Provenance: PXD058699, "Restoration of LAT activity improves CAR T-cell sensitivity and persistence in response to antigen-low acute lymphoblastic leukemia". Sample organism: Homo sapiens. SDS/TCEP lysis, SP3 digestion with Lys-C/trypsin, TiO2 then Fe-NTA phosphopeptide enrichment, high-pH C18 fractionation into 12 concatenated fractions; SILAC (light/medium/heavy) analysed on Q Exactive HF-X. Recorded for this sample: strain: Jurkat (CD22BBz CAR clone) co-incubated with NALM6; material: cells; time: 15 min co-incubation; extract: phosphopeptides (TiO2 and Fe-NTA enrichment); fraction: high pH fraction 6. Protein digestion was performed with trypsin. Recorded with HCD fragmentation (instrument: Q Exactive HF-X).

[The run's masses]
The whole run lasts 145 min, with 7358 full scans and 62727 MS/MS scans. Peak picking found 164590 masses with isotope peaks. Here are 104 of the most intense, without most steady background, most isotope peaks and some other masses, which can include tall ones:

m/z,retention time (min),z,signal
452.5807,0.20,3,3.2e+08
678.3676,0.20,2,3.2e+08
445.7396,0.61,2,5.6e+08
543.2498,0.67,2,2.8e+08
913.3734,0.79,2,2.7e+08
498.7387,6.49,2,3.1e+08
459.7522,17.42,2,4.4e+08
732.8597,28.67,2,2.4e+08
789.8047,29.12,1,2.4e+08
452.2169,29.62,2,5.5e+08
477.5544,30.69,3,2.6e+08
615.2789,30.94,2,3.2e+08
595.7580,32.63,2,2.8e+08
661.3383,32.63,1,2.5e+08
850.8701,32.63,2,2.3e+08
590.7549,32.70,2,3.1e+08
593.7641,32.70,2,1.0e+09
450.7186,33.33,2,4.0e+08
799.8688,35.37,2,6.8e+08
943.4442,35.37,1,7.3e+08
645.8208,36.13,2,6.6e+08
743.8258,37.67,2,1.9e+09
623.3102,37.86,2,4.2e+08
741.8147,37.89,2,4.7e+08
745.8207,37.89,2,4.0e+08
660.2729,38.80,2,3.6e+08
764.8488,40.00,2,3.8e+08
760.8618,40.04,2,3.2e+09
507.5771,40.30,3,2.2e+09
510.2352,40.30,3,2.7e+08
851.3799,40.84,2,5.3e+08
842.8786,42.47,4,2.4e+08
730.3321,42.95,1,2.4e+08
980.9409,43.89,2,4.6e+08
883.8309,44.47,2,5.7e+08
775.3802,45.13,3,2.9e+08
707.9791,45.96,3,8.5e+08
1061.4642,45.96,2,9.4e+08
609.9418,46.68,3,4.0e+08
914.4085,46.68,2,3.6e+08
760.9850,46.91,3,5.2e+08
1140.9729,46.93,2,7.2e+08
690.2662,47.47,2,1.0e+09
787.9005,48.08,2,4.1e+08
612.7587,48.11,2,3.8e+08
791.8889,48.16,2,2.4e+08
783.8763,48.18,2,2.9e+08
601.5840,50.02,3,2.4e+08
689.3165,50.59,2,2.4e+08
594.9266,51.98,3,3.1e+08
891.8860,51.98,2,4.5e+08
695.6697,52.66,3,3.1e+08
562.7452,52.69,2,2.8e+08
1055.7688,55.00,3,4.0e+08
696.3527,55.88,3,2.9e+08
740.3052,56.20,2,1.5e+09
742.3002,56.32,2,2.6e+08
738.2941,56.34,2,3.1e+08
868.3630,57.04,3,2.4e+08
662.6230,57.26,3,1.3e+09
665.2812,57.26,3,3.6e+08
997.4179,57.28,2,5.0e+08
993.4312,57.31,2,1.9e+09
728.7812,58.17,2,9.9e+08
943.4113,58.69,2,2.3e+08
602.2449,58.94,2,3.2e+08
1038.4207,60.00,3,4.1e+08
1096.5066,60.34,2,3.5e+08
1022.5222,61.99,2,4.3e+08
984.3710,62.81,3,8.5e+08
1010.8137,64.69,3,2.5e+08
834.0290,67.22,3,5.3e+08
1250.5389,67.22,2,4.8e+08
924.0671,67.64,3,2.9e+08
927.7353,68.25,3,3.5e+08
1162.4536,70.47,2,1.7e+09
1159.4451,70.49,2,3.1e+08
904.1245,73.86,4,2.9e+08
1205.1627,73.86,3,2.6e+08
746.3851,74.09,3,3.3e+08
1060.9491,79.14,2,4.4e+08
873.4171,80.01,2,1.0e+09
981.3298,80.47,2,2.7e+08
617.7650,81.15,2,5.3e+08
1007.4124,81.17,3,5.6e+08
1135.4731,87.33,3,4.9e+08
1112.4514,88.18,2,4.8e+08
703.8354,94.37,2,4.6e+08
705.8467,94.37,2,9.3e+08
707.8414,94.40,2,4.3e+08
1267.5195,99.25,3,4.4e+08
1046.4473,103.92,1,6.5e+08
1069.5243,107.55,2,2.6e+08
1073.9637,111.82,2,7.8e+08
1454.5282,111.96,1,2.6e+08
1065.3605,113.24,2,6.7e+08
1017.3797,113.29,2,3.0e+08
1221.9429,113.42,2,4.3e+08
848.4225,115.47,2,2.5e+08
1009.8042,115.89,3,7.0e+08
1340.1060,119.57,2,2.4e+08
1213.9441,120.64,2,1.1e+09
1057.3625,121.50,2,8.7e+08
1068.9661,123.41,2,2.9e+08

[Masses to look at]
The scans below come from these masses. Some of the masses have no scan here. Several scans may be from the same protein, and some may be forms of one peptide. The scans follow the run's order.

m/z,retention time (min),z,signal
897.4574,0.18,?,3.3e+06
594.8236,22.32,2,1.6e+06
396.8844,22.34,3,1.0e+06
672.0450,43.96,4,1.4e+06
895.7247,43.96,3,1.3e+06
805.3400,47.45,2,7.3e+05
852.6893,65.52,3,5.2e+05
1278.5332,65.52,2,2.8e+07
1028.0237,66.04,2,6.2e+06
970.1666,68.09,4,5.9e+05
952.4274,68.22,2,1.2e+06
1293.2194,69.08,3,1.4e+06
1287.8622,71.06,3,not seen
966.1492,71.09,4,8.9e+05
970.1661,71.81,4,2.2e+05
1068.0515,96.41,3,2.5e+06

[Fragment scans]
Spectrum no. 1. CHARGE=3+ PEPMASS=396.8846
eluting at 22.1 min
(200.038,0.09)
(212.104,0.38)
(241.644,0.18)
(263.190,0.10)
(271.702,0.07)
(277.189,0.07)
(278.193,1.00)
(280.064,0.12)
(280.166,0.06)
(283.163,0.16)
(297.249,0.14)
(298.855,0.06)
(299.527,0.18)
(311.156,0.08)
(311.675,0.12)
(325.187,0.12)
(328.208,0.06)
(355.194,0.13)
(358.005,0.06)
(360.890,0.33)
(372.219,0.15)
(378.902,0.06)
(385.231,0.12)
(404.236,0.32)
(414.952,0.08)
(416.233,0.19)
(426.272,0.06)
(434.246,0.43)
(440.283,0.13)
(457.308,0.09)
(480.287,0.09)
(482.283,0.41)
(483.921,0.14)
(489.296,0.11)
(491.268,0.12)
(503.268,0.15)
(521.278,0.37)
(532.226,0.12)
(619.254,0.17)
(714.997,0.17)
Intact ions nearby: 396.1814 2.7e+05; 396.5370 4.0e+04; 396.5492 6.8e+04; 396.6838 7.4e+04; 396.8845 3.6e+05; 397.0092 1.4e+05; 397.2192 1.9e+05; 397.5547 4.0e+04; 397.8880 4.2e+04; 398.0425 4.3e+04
Call: IK[+4.0251]PNLSSS[+79.9663]PR[+6.0201] 90%; IK[+4.0251]PNLSS[+79.9663]SPR[+6.0201] 10%
Too few site-determining ions to place the modification firmly.
Protein: Isoform 3 of Ligand-dependent corepressor (LCOR, Q96JN0-3)
Ion assignments, assuming the first:
278.193  y2 +PR[+6.0201]
532.226  y4 +SS[+79.9663]
619.254  y5 +S
457.308  b4
434.246  y4-H3PO4
521.278  y5-H3PO4
489.296  y9-H3PO4++
440.283  b4-NH3
277.189  b5-NH3++
325.187  int PNL

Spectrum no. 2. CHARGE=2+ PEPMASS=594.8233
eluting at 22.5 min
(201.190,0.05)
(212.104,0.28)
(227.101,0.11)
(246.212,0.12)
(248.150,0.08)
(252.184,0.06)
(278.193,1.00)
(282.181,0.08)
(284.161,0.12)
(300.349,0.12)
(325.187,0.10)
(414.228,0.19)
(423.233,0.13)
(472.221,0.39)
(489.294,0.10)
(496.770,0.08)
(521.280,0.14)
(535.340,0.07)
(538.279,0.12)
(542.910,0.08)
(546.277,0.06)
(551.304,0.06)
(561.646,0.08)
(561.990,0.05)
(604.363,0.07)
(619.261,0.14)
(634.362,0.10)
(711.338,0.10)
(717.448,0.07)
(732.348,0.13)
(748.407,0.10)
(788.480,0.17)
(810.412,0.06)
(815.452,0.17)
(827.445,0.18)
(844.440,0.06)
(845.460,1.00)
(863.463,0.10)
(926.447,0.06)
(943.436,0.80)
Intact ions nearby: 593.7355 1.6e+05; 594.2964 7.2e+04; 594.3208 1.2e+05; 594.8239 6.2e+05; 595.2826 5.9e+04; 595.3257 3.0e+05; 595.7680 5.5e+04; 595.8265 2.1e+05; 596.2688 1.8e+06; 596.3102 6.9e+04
Call: IK[+4.0251]PNLSSS[+79.9663]PR[+6.0201] 95%
Protein: Isoform 3 of Ligand-dependent corepressor (LCOR, Q96JN0-3)
Ion assignments:
278.193  y2 +PR[+6.0201]
619.261  y5 +SSS[+79.9663]
732.348  y6 +L
943.436  y8 +PN
472.221  y8++
538.279  y9++ +K[+4.0251]
246.212  b2 +IK[+4.0251]
521.280  y5-H3PO4
634.362  y6-H3PO4
748.407  y7-H3PO4
845.460  y8-H3PO4
423.233  y8-H3PO4++
489.294  y9-H3PO4++
212.104  int PN
325.187  int PNL

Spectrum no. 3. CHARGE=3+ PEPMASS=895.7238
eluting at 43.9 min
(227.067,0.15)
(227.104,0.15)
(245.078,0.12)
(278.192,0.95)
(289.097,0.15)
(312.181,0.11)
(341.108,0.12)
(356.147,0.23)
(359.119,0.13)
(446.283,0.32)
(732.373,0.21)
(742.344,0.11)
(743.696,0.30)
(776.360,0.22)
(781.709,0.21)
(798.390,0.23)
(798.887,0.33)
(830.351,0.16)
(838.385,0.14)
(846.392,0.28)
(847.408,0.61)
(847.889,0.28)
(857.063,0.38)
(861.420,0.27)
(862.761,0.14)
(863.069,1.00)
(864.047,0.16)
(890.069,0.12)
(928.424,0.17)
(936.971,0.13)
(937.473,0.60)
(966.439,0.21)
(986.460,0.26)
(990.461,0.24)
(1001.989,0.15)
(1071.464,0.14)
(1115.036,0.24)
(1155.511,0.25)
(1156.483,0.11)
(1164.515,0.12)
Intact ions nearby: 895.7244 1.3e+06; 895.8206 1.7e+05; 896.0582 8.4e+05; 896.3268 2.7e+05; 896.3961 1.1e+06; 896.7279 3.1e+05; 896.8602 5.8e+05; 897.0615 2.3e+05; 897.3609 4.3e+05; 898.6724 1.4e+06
Call: EDNPEEPSK[+4.0251]EITSHEEGGGDVS[+79.9663]PR[+6.0201] 90%
Protein: Isoform 3 of Ligand-dependent corepressor (LCOR, Q96JN0-3)
Ion assignments:
278.192  y2 +PR[+6.0201]
830.351  y8
986.460  y18++
776.360  y21+++ +PEE
245.078  b2 +ED
359.119  b3 +N
928.424  b16++
1071.464  b20++
446.283  y4-H3PO4
732.373  y8-H3PO4
861.420  y9-H3PO4
990.461  y10-H3PO4
937.473  y18-H3PO4++
1001.989  y19-H3PO4++
1115.036  y21-H3PO4++
227.067  b2-H2O
341.108  b3-H2O
1155.511  b22-H3PO4++
863.069  precursor-H3PO4+++
227.104  int PE
356.147  int PEE

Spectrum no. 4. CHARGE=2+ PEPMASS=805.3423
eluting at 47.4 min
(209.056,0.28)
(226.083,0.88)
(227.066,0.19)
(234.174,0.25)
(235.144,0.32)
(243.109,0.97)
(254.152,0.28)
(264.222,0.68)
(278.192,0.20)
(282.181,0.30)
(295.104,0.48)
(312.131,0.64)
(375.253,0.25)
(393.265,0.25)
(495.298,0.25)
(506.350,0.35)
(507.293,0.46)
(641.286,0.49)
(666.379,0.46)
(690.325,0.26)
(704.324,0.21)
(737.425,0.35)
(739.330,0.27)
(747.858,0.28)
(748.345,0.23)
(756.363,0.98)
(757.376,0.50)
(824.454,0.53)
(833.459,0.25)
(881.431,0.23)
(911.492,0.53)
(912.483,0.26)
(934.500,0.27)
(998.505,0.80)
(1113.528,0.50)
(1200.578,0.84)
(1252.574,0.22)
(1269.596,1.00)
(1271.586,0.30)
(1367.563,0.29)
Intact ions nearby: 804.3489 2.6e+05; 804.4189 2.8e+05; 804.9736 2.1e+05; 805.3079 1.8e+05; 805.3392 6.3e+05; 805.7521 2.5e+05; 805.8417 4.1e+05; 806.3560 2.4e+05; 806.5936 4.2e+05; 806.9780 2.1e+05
Call: NQS[+79.9663]SDSSSAC[+57.0215]LEIK[+4.0251] 98%
Protein: Isoform 3 of Ligand-dependent corepressor (LCOR, Q96JN0-3)
Ion assignments:
264.222  y2 +IK[+4.0251]
393.265  y3 +E
506.350  y4 +L
666.379  y5 +C[+57.0215]
737.425  y6 +A
824.454  y7 +S
911.492  y8 +S
998.505  y9 +S
1113.528  y10 +D
1200.578  y11 +S
1367.563  y12 +S[+79.9663]
243.109  b2 +NQ
375.253  y3-H2O
1269.596  y12-H3PO4
226.083  b2-NH3
312.131  b3-H3PO4
756.363  precursor-H3PO4++

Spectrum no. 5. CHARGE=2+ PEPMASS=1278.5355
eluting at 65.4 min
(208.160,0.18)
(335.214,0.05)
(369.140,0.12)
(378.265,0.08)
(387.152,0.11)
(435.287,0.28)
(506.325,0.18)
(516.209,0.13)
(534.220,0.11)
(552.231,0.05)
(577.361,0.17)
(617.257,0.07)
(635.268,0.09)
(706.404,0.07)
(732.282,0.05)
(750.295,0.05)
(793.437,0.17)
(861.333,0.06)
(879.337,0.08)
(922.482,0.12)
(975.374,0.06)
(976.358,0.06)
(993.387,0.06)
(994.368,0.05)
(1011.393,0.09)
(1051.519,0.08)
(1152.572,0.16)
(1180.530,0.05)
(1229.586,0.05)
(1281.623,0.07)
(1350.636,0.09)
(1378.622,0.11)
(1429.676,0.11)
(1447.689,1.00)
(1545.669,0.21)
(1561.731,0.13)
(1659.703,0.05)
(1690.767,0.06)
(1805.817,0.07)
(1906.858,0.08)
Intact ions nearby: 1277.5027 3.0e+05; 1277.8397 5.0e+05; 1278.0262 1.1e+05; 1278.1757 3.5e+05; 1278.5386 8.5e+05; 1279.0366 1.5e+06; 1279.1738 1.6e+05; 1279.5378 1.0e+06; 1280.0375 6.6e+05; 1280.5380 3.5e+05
Call: ESSTFTDENPS[+79.9663]ETEESEAAGGIGK[+4.0251] 90%
Protein: Isoform 3 of Ligand-dependent corepressor (LCOR, Q96JN0-3)
Ion assignments:
208.160  y2 +GK[+4.0251]
378.265  y4 +GI
435.287  y5 +G
506.325  y6 +A
577.361  y7 +A
706.404  y8 +E
793.437  y9 +S
922.482  y10 +E
1051.519  y11 +E
1152.572  y12 +T
1281.623  y13 +E
1545.669  y15 +PS[+79.9663]
1659.703  y16 +N
552.231  b5
1011.393  b9
1350.636  y14-H3PO4
1447.689  y15-H3PO4
1561.731  y16-H3PO4
1690.767  y17-H3PO4
1805.817  y18-H3PO4
1906.858  y19-H3PO4
387.152  b4-H2O
534.220  b5-H2O
635.268  b6-H2O
750.295  b7-H2O
879.337  b8-H2O
993.387  b9-H2O
994.368  b9-NH3

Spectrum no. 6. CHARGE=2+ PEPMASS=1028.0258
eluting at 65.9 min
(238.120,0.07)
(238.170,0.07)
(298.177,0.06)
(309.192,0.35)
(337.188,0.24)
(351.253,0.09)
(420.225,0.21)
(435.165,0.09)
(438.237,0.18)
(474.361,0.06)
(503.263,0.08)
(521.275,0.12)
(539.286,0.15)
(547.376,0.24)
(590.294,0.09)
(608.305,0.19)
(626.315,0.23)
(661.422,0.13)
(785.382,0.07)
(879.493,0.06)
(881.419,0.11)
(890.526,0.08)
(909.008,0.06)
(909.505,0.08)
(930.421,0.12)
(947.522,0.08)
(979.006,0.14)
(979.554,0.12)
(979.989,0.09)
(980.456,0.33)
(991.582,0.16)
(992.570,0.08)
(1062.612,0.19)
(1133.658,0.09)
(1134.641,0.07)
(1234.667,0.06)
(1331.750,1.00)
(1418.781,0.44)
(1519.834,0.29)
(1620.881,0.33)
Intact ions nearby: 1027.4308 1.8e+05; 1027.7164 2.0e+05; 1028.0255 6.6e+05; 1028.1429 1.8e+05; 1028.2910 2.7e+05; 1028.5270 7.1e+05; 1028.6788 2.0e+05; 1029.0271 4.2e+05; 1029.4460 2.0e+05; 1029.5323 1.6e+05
Call: AS[+79.9663]PVTTSPTAATTQNPVLSK[+4.0251] 99%
Protein: Isoform 3 of Ligand-dependent corepressor (LCOR, Q96JN0-3) (or a close relative)
Ion assignments:
238.170  y2 +SK[+4.0251]
351.253  y3 +L
547.376  y5 +PV
661.422  y6 +N
890.526  y8 +TQ
991.582  y9 +T
1062.612  y10 +A
1133.658  y11 +A
1331.750  y13 +PT
1418.781  y14 +S
1519.834  y15 +T
1620.881  y16 +T
909.008  y18++ +PV
435.165  b4
238.120  b3-H3PO4
337.188  b4-H3PO4
438.237  b5-H3PO4
539.286  b6-H3PO4
626.315  b7-H3PO4
298.177  int PVT
909.505  y18++ iso1

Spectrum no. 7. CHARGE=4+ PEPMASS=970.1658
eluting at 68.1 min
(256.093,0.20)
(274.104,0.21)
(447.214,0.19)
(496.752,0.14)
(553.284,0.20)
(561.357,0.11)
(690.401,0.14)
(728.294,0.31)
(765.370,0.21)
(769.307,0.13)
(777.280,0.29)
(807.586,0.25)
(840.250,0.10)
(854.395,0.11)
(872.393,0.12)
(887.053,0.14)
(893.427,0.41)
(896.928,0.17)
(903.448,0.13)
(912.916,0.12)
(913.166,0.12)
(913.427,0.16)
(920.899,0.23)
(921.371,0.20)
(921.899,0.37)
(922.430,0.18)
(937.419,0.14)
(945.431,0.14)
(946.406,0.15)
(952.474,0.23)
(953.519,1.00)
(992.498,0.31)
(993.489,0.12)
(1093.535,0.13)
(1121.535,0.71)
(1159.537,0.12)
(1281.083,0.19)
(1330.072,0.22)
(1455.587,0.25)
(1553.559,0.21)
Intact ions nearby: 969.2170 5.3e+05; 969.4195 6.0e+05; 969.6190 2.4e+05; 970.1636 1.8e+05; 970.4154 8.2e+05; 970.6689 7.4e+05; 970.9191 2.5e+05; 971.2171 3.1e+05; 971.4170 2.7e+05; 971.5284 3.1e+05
Call: FR[+6.0201]ENPDQVEPEDGSDVS[+79.9663]PGPNSEDS[+79.9663]IEEVK[+4.0251]EDR[+6.0201] 25%; FR[+6.0201]ENPDQVEPEDGSDVS[+79.9663]PGPNS[+79.9663]EDSIEEVK[+4.0251]EDR[+6.0201] 20%; FR[+6.0201]ENPDQVEPEDGS[+79.9663]DVSPGPNSEDS[+79.9663]IEEVK[+4.0251]EDR[+6.0201] 5%; none of these 50%
Too few site-determining ions to place the modification firmly.
Protein: Isoform 3 of Ligand-dependent corepressor (LCOR, Q96JN0-3), if the peptide is right
Ion assignments, assuming the first:
553.284  b4
765.370  b6 +PD
893.427  b7 +Q
447.214  b7++
992.498  b8 +V
496.752  b8++
1121.535  b9 +E
896.928  y16-H3PO4++
937.419  y16-NH3++
1159.537  y21-H3PO4++
1330.072  y24-H3PO4++
945.431  b17-H3PO4++

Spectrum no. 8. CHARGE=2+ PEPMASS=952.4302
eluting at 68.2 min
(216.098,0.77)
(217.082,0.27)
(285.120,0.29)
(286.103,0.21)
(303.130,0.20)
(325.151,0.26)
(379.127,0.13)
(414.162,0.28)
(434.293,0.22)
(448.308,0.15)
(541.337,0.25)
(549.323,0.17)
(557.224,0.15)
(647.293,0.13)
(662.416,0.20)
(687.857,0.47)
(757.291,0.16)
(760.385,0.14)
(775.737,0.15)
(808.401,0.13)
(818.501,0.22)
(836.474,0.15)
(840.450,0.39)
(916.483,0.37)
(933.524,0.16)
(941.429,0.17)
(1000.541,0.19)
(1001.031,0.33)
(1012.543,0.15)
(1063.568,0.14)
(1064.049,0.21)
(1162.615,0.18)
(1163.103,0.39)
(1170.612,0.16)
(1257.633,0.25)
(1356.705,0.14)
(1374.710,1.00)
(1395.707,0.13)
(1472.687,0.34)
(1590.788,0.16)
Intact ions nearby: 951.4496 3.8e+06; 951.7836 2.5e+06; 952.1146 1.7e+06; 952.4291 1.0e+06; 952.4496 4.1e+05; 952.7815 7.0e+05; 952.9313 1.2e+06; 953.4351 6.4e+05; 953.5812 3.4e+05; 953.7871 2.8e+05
Call: SQSEPSEQDGVLDLS[+79.9663]TK[+4.0251] 50%; SQSEPSEQDGVLDLST[+79.9663]K[+4.0251] 45%
Too few site-determining ions to place the modification firmly.
Protein: Isoform 3 of Ligand-dependent corepressor (LCOR, Q96JN0-3) (or a close relative)
Ion assignments, assuming the first:
647.293  y5
760.385  y6 +L
916.483  y8 +GV
1472.687  y13
216.098  b2 +SQ
303.130  b3 +S
434.293  y4-H3PO4
549.323  y5-H3PO4
818.501  y8-H3PO4
933.524  y9-H3PO4
1374.710  y13-H3PO4
687.857  y13-H3PO4++
1590.788  y15-H3PO4
285.120  b3-H2O
286.103  b3-NH3
414.162  b4-H2O
217.082  int SE
557.224  int PSEQD

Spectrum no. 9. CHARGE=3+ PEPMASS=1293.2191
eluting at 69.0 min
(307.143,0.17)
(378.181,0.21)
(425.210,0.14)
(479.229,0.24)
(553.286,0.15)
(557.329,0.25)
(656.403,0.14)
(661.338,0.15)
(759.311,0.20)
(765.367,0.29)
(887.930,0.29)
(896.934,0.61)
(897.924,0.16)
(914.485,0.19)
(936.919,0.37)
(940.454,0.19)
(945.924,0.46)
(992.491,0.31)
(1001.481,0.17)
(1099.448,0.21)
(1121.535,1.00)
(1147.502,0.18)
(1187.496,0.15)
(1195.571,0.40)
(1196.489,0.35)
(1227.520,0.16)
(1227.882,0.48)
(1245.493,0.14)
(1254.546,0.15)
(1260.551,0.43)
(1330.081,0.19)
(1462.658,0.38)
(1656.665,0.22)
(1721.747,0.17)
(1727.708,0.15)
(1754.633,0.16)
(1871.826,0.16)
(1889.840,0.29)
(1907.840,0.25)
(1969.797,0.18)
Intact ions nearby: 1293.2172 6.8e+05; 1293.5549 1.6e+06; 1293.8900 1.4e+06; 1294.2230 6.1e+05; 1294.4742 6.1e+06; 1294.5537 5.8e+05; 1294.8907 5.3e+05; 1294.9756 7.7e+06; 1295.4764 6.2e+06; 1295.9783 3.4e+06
Call: FR[+6.0201]ENPDQVEPEDGSDVS[+79.9663]PGPNS[+79.9663]EDSIEEVK[+4.0251]EDR[+6.0201] 40%; FR[+6.0201]ENPDQVEPEDGSDVS[+79.9663]PGPNSEDS[+79.9663]IEEVK[+4.0251]EDR[+6.0201] 35%; FR[+6.0201]ENPDQVEPEDGS[+79.9663]DVSPGPNS[+79.9663]EDSIEEVK[+4.0251]EDR[+6.0201] 5%; FR[+6.0201]ENPDQVEPEDGS[+79.9663]DVSPGPNSEDS[+79.9663]IEEVK[+4.0251]EDR[+6.0201] 5%
Too few site-determining ions to place the modification firmly.
Protein: Isoform 3 of Ligand-dependent corepressor (LCOR, Q96JN0-3)
Ion assignments, assuming the first:
425.210  y3 +EDR[+6.0201]
557.329  y4 +K[+4.0251]
656.403  y5 +V
914.485  y7 +EE
945.924  y16++
553.286  b4
765.367  b6 +PD
992.491  b8 +QV
1121.535  b9 +E
1462.658  b12 +PED
1721.747  b15 +GSD
896.934  y16-H3PO4++
936.919  y16-H2O++
1330.081  y24-H3PO4++
1889.840  b17-H3PO4
1969.797  b17-H2O
1260.551  precursor-H3PO4+++

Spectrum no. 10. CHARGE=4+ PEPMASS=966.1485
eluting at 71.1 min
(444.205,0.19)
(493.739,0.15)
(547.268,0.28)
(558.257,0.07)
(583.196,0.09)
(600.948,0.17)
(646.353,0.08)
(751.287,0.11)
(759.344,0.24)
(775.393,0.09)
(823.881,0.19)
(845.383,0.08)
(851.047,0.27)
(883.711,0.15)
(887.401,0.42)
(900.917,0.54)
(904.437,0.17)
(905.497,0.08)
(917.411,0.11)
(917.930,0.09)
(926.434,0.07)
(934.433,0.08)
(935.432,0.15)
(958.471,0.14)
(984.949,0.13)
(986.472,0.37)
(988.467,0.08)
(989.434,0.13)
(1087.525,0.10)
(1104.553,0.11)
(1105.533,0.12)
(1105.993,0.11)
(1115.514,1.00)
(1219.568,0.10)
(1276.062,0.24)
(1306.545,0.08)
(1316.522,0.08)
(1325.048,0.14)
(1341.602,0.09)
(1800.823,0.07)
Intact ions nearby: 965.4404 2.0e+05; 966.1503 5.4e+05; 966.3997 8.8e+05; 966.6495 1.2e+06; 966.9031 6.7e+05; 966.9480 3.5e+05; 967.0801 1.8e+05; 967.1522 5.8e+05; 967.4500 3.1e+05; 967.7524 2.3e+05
Call: FRENPDQVEPEDGS[+79.9663]DVS[+79.9663]PGPNSEDSIEEVKEDR 90%
Protein: Isoform 3 of Ligand-dependent corepressor (LCOR, Q96JN0-3)
Ion assignments:
646.353  y5
775.393  y6 +E
904.437  y7 +E
1104.553  y9 +SI
823.881  y14++
1800.823  y16 +PG
900.917  y16++
600.948  y16+++
547.268  b4
759.344  b6 +PD
887.401  b7 +Q
444.205  b7++
986.472  b8 +V
493.739  b8++
1115.514  b9 +E
558.257  b9++
1341.602  b11 +PE
1087.525  y9-NH3
935.432  y17-H3PO4++
1325.048  y24-H3PO4++
958.471  a8

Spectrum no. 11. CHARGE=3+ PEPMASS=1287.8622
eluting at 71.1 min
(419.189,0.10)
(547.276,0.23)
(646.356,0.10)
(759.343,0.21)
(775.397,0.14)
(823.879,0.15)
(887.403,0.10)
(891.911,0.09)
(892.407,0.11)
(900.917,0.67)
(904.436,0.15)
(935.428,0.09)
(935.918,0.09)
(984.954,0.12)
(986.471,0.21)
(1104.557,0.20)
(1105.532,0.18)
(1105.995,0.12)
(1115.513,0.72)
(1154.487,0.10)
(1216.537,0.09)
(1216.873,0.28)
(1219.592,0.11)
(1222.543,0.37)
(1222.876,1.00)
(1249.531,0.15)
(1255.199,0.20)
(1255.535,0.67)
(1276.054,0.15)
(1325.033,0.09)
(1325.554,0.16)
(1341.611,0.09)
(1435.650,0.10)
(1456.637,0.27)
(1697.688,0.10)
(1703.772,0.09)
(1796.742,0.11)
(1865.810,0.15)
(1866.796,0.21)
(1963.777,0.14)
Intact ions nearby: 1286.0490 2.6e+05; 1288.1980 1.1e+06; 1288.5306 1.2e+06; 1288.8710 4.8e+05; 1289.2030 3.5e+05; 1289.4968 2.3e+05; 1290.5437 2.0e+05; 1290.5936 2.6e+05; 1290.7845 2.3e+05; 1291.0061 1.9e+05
Same neutral mass as scan 10, in a different charge state and at about the same time. The peaks in common include that scan's b9, b11, y5, y6, y7, y9, y14++ and y16++.
Call: FRENPDQVEPEDGS[+79.9663]DVS[+79.9663]PGPNSEDSIEEVKEDR 99%
Protein: Isoform 3 of Ligand-dependent corepressor (LCOR, Q96JN0-3)
Ion assignments:
419.189  y3 +EDR
646.356  y5 +VK
775.397  y6 +E
904.436  y7 +E
1104.557  y9 +SI
1219.592  y10 +D
1435.650  y12 +SE
823.879  y14++ +PN
1703.772  y15 +G
900.917  y16++ +P
759.343  b6
887.403  b7 +Q
986.471  b8 +V
1115.513  b9 +E
1341.611  b11 +PE
1456.637  b12 +D
891.911  y16-H2O++
892.407  y16-NH3++
935.428  y17-H3PO4++
984.954  y18-H3PO4++
1154.487  y21-H3PO4++
1963.777  b17-H3PO4
1255.199  precursor-H3PO4+++
1255.535  precursor-H3PO4+++ iso1

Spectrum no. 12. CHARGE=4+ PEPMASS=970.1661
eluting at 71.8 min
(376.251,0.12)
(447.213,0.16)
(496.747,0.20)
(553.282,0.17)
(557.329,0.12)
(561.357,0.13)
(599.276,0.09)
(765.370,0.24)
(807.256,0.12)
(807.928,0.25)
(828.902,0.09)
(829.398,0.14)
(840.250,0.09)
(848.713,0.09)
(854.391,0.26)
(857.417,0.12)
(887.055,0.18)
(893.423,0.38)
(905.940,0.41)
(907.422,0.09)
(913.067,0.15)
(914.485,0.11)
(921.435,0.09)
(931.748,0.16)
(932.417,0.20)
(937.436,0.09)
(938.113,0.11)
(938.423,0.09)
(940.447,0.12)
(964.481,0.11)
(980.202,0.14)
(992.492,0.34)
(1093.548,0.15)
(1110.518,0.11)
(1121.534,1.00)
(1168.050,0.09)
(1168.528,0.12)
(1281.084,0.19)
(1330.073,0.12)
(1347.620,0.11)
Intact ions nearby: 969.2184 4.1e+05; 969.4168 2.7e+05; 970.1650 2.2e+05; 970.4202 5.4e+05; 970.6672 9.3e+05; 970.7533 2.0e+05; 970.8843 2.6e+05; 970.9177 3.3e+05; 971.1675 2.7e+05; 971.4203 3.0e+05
Call: FR[+6.0201]ENPDQVEPEDGS[+79.9663]DVS[+79.9663]PGPNSEDSIEEVK[+4.0251]EDR[+6.0201] 90%
Protein: Isoform 3 of Ligand-dependent corepressor (LCOR, Q96JN0-3)
Ion assignments:
557.329  y4
914.485  y7 +EEV
828.902  y14++
857.417  y15++ +G
905.940  y16++ +P
553.282  b4
765.370  b6 +PD
893.423  b7 +Q
447.213  b7++
992.492  b8 +V
496.747  b8++
1121.534  b9 +E
1347.620  b11 +PE
940.447  y17-H3PO4++
1330.073  y24-H3PO4++
829.398  y14++ iso1

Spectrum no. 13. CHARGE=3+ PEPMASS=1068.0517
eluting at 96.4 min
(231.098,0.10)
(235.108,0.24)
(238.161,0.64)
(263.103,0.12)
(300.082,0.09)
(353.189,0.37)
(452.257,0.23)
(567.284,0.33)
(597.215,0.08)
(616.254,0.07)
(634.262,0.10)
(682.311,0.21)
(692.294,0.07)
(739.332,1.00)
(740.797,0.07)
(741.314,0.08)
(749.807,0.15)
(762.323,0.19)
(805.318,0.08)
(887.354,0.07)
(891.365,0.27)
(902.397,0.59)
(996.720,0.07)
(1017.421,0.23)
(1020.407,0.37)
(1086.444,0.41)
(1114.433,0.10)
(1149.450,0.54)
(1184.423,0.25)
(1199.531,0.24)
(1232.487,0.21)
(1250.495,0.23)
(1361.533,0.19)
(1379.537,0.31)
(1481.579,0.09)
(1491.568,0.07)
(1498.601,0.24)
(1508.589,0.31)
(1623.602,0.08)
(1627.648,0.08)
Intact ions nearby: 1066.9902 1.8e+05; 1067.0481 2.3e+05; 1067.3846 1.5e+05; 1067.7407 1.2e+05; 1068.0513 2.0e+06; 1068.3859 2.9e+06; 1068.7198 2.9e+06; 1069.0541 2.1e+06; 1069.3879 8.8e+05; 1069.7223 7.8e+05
Call: DFFSHQEEETEEDS[+79.9663]DLS[+79.9663]DYGDDVDGR[+6.0201] 99%
Protein: Sorting nexin-25 (SNX25, Q9H3E2)
Ion assignments:
238.161  y2 +GR[+6.0201]
353.189  y3 +D
452.257  y4 +V
567.284  y5 +D
682.311  y6 +D
739.332  y7 +G
902.397  y8 +Y
1017.421  y9 +D
1184.423  y10 +S[+79.9663]
263.103  b2 +DF
634.262  b5 +FSH
762.323  b6 +Q
891.365  b7 +E
1020.407  b8 +E
1149.450  b9 +E
1250.495  b10 +T
1379.537  b11 +E
1508.589  b12 +E
1623.602  b13 +D
1086.444  y10-H3PO4
1199.531  y11-H3PO4
616.254  b5-H2O
1232.487  b10-H2O
1361.533  b11-H2O
1491.568  b12-NH3
235.108  a2
231.098  int ET

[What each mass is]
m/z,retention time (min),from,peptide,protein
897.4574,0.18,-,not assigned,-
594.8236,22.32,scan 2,IK[+4.0251]PNLSSS[+79.9663]PR[+6.0201],LCOR
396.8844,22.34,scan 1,IK[+4.0251]PNLSSS[+79.9663]PR[+6.0201] (site uncertain),LCOR
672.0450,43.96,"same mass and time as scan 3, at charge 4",EDNPEEPSK[+4.0251]EITSHEEGGGDVS[+79.9663]PR[+6.0201],LCOR
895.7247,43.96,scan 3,EDNPEEPSK[+4.0251]EITSHEEGGGDVS[+79.9663]PR[+6.0201],LCOR
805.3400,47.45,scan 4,NQS[+79.9663]SDSSSAC[+57.0215]LEIK[+4.0251],LCOR
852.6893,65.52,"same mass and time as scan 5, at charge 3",ESSTFTDENPS[+79.9663]ETEESEAAGGIGK[+4.0251],LCOR
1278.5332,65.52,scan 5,ESSTFTDENPS[+79.9663]ETEESEAAGGIGK[+4.0251],LCOR
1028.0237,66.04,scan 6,AS[+79.9663]PVTTSPTAATTQNPVLSK[+4.0251],LCOR (or a close relative)
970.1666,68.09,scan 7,FR[+6.0201]ENPDQVEPEDGSDVS[+79.9663]PGPNSEDS[+79.9663]IEEVK[+4.0251]EDR[+6.0201] (only a guess),"LCOR, if the peptide is right"
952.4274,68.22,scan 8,SQSEPSEQDGVLDLS[+79.9663]TK[+4.0251] (site uncertain),LCOR (or a close relative)
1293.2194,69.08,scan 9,FR[+6.0201]ENPDQVEPEDGSDVS[+79.9663]PGPNS[+79.9663]EDSIEEVK[+4.0251]EDR[+6.0201] (site uncertain),LCOR
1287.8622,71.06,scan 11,FRENPDQVEPEDGS[+79.9663]DVS[+79.9663]PGPNSEDSIEEVKEDR,LCOR
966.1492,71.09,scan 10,FRENPDQVEPEDGS[+79.9663]DVS[+79.9663]PGPNSEDSIEEVKEDR,LCOR
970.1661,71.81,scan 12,FR[+6.0201]ENPDQVEPEDGS[+79.9663]DVS[+79.9663]PGPNSEDSIEEVK[+4.0251]EDR[+6.0201],LCOR
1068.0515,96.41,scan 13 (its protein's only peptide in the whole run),DFFSHQEEETEEDS[+79.9663]DLS[+79.9663]DYGDDVDGR[+6.0201],SNX25 (rests on one peptide)

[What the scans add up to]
- Scans 1, 2, 3, 4, 5, 6, 8, 9, 10, 11 and 12: 7 peptides of Isoform 3 of Ligand-dependent corepressor (LCOR, Q96JN0-3). These scans cover residues 36-55, 72-88, 562-585, 598-607, 749-772, 833-846 and 1261-1293 of its 1557 residues. 2 of the peptides could also come from a close relative. Scan 7 may belong here too.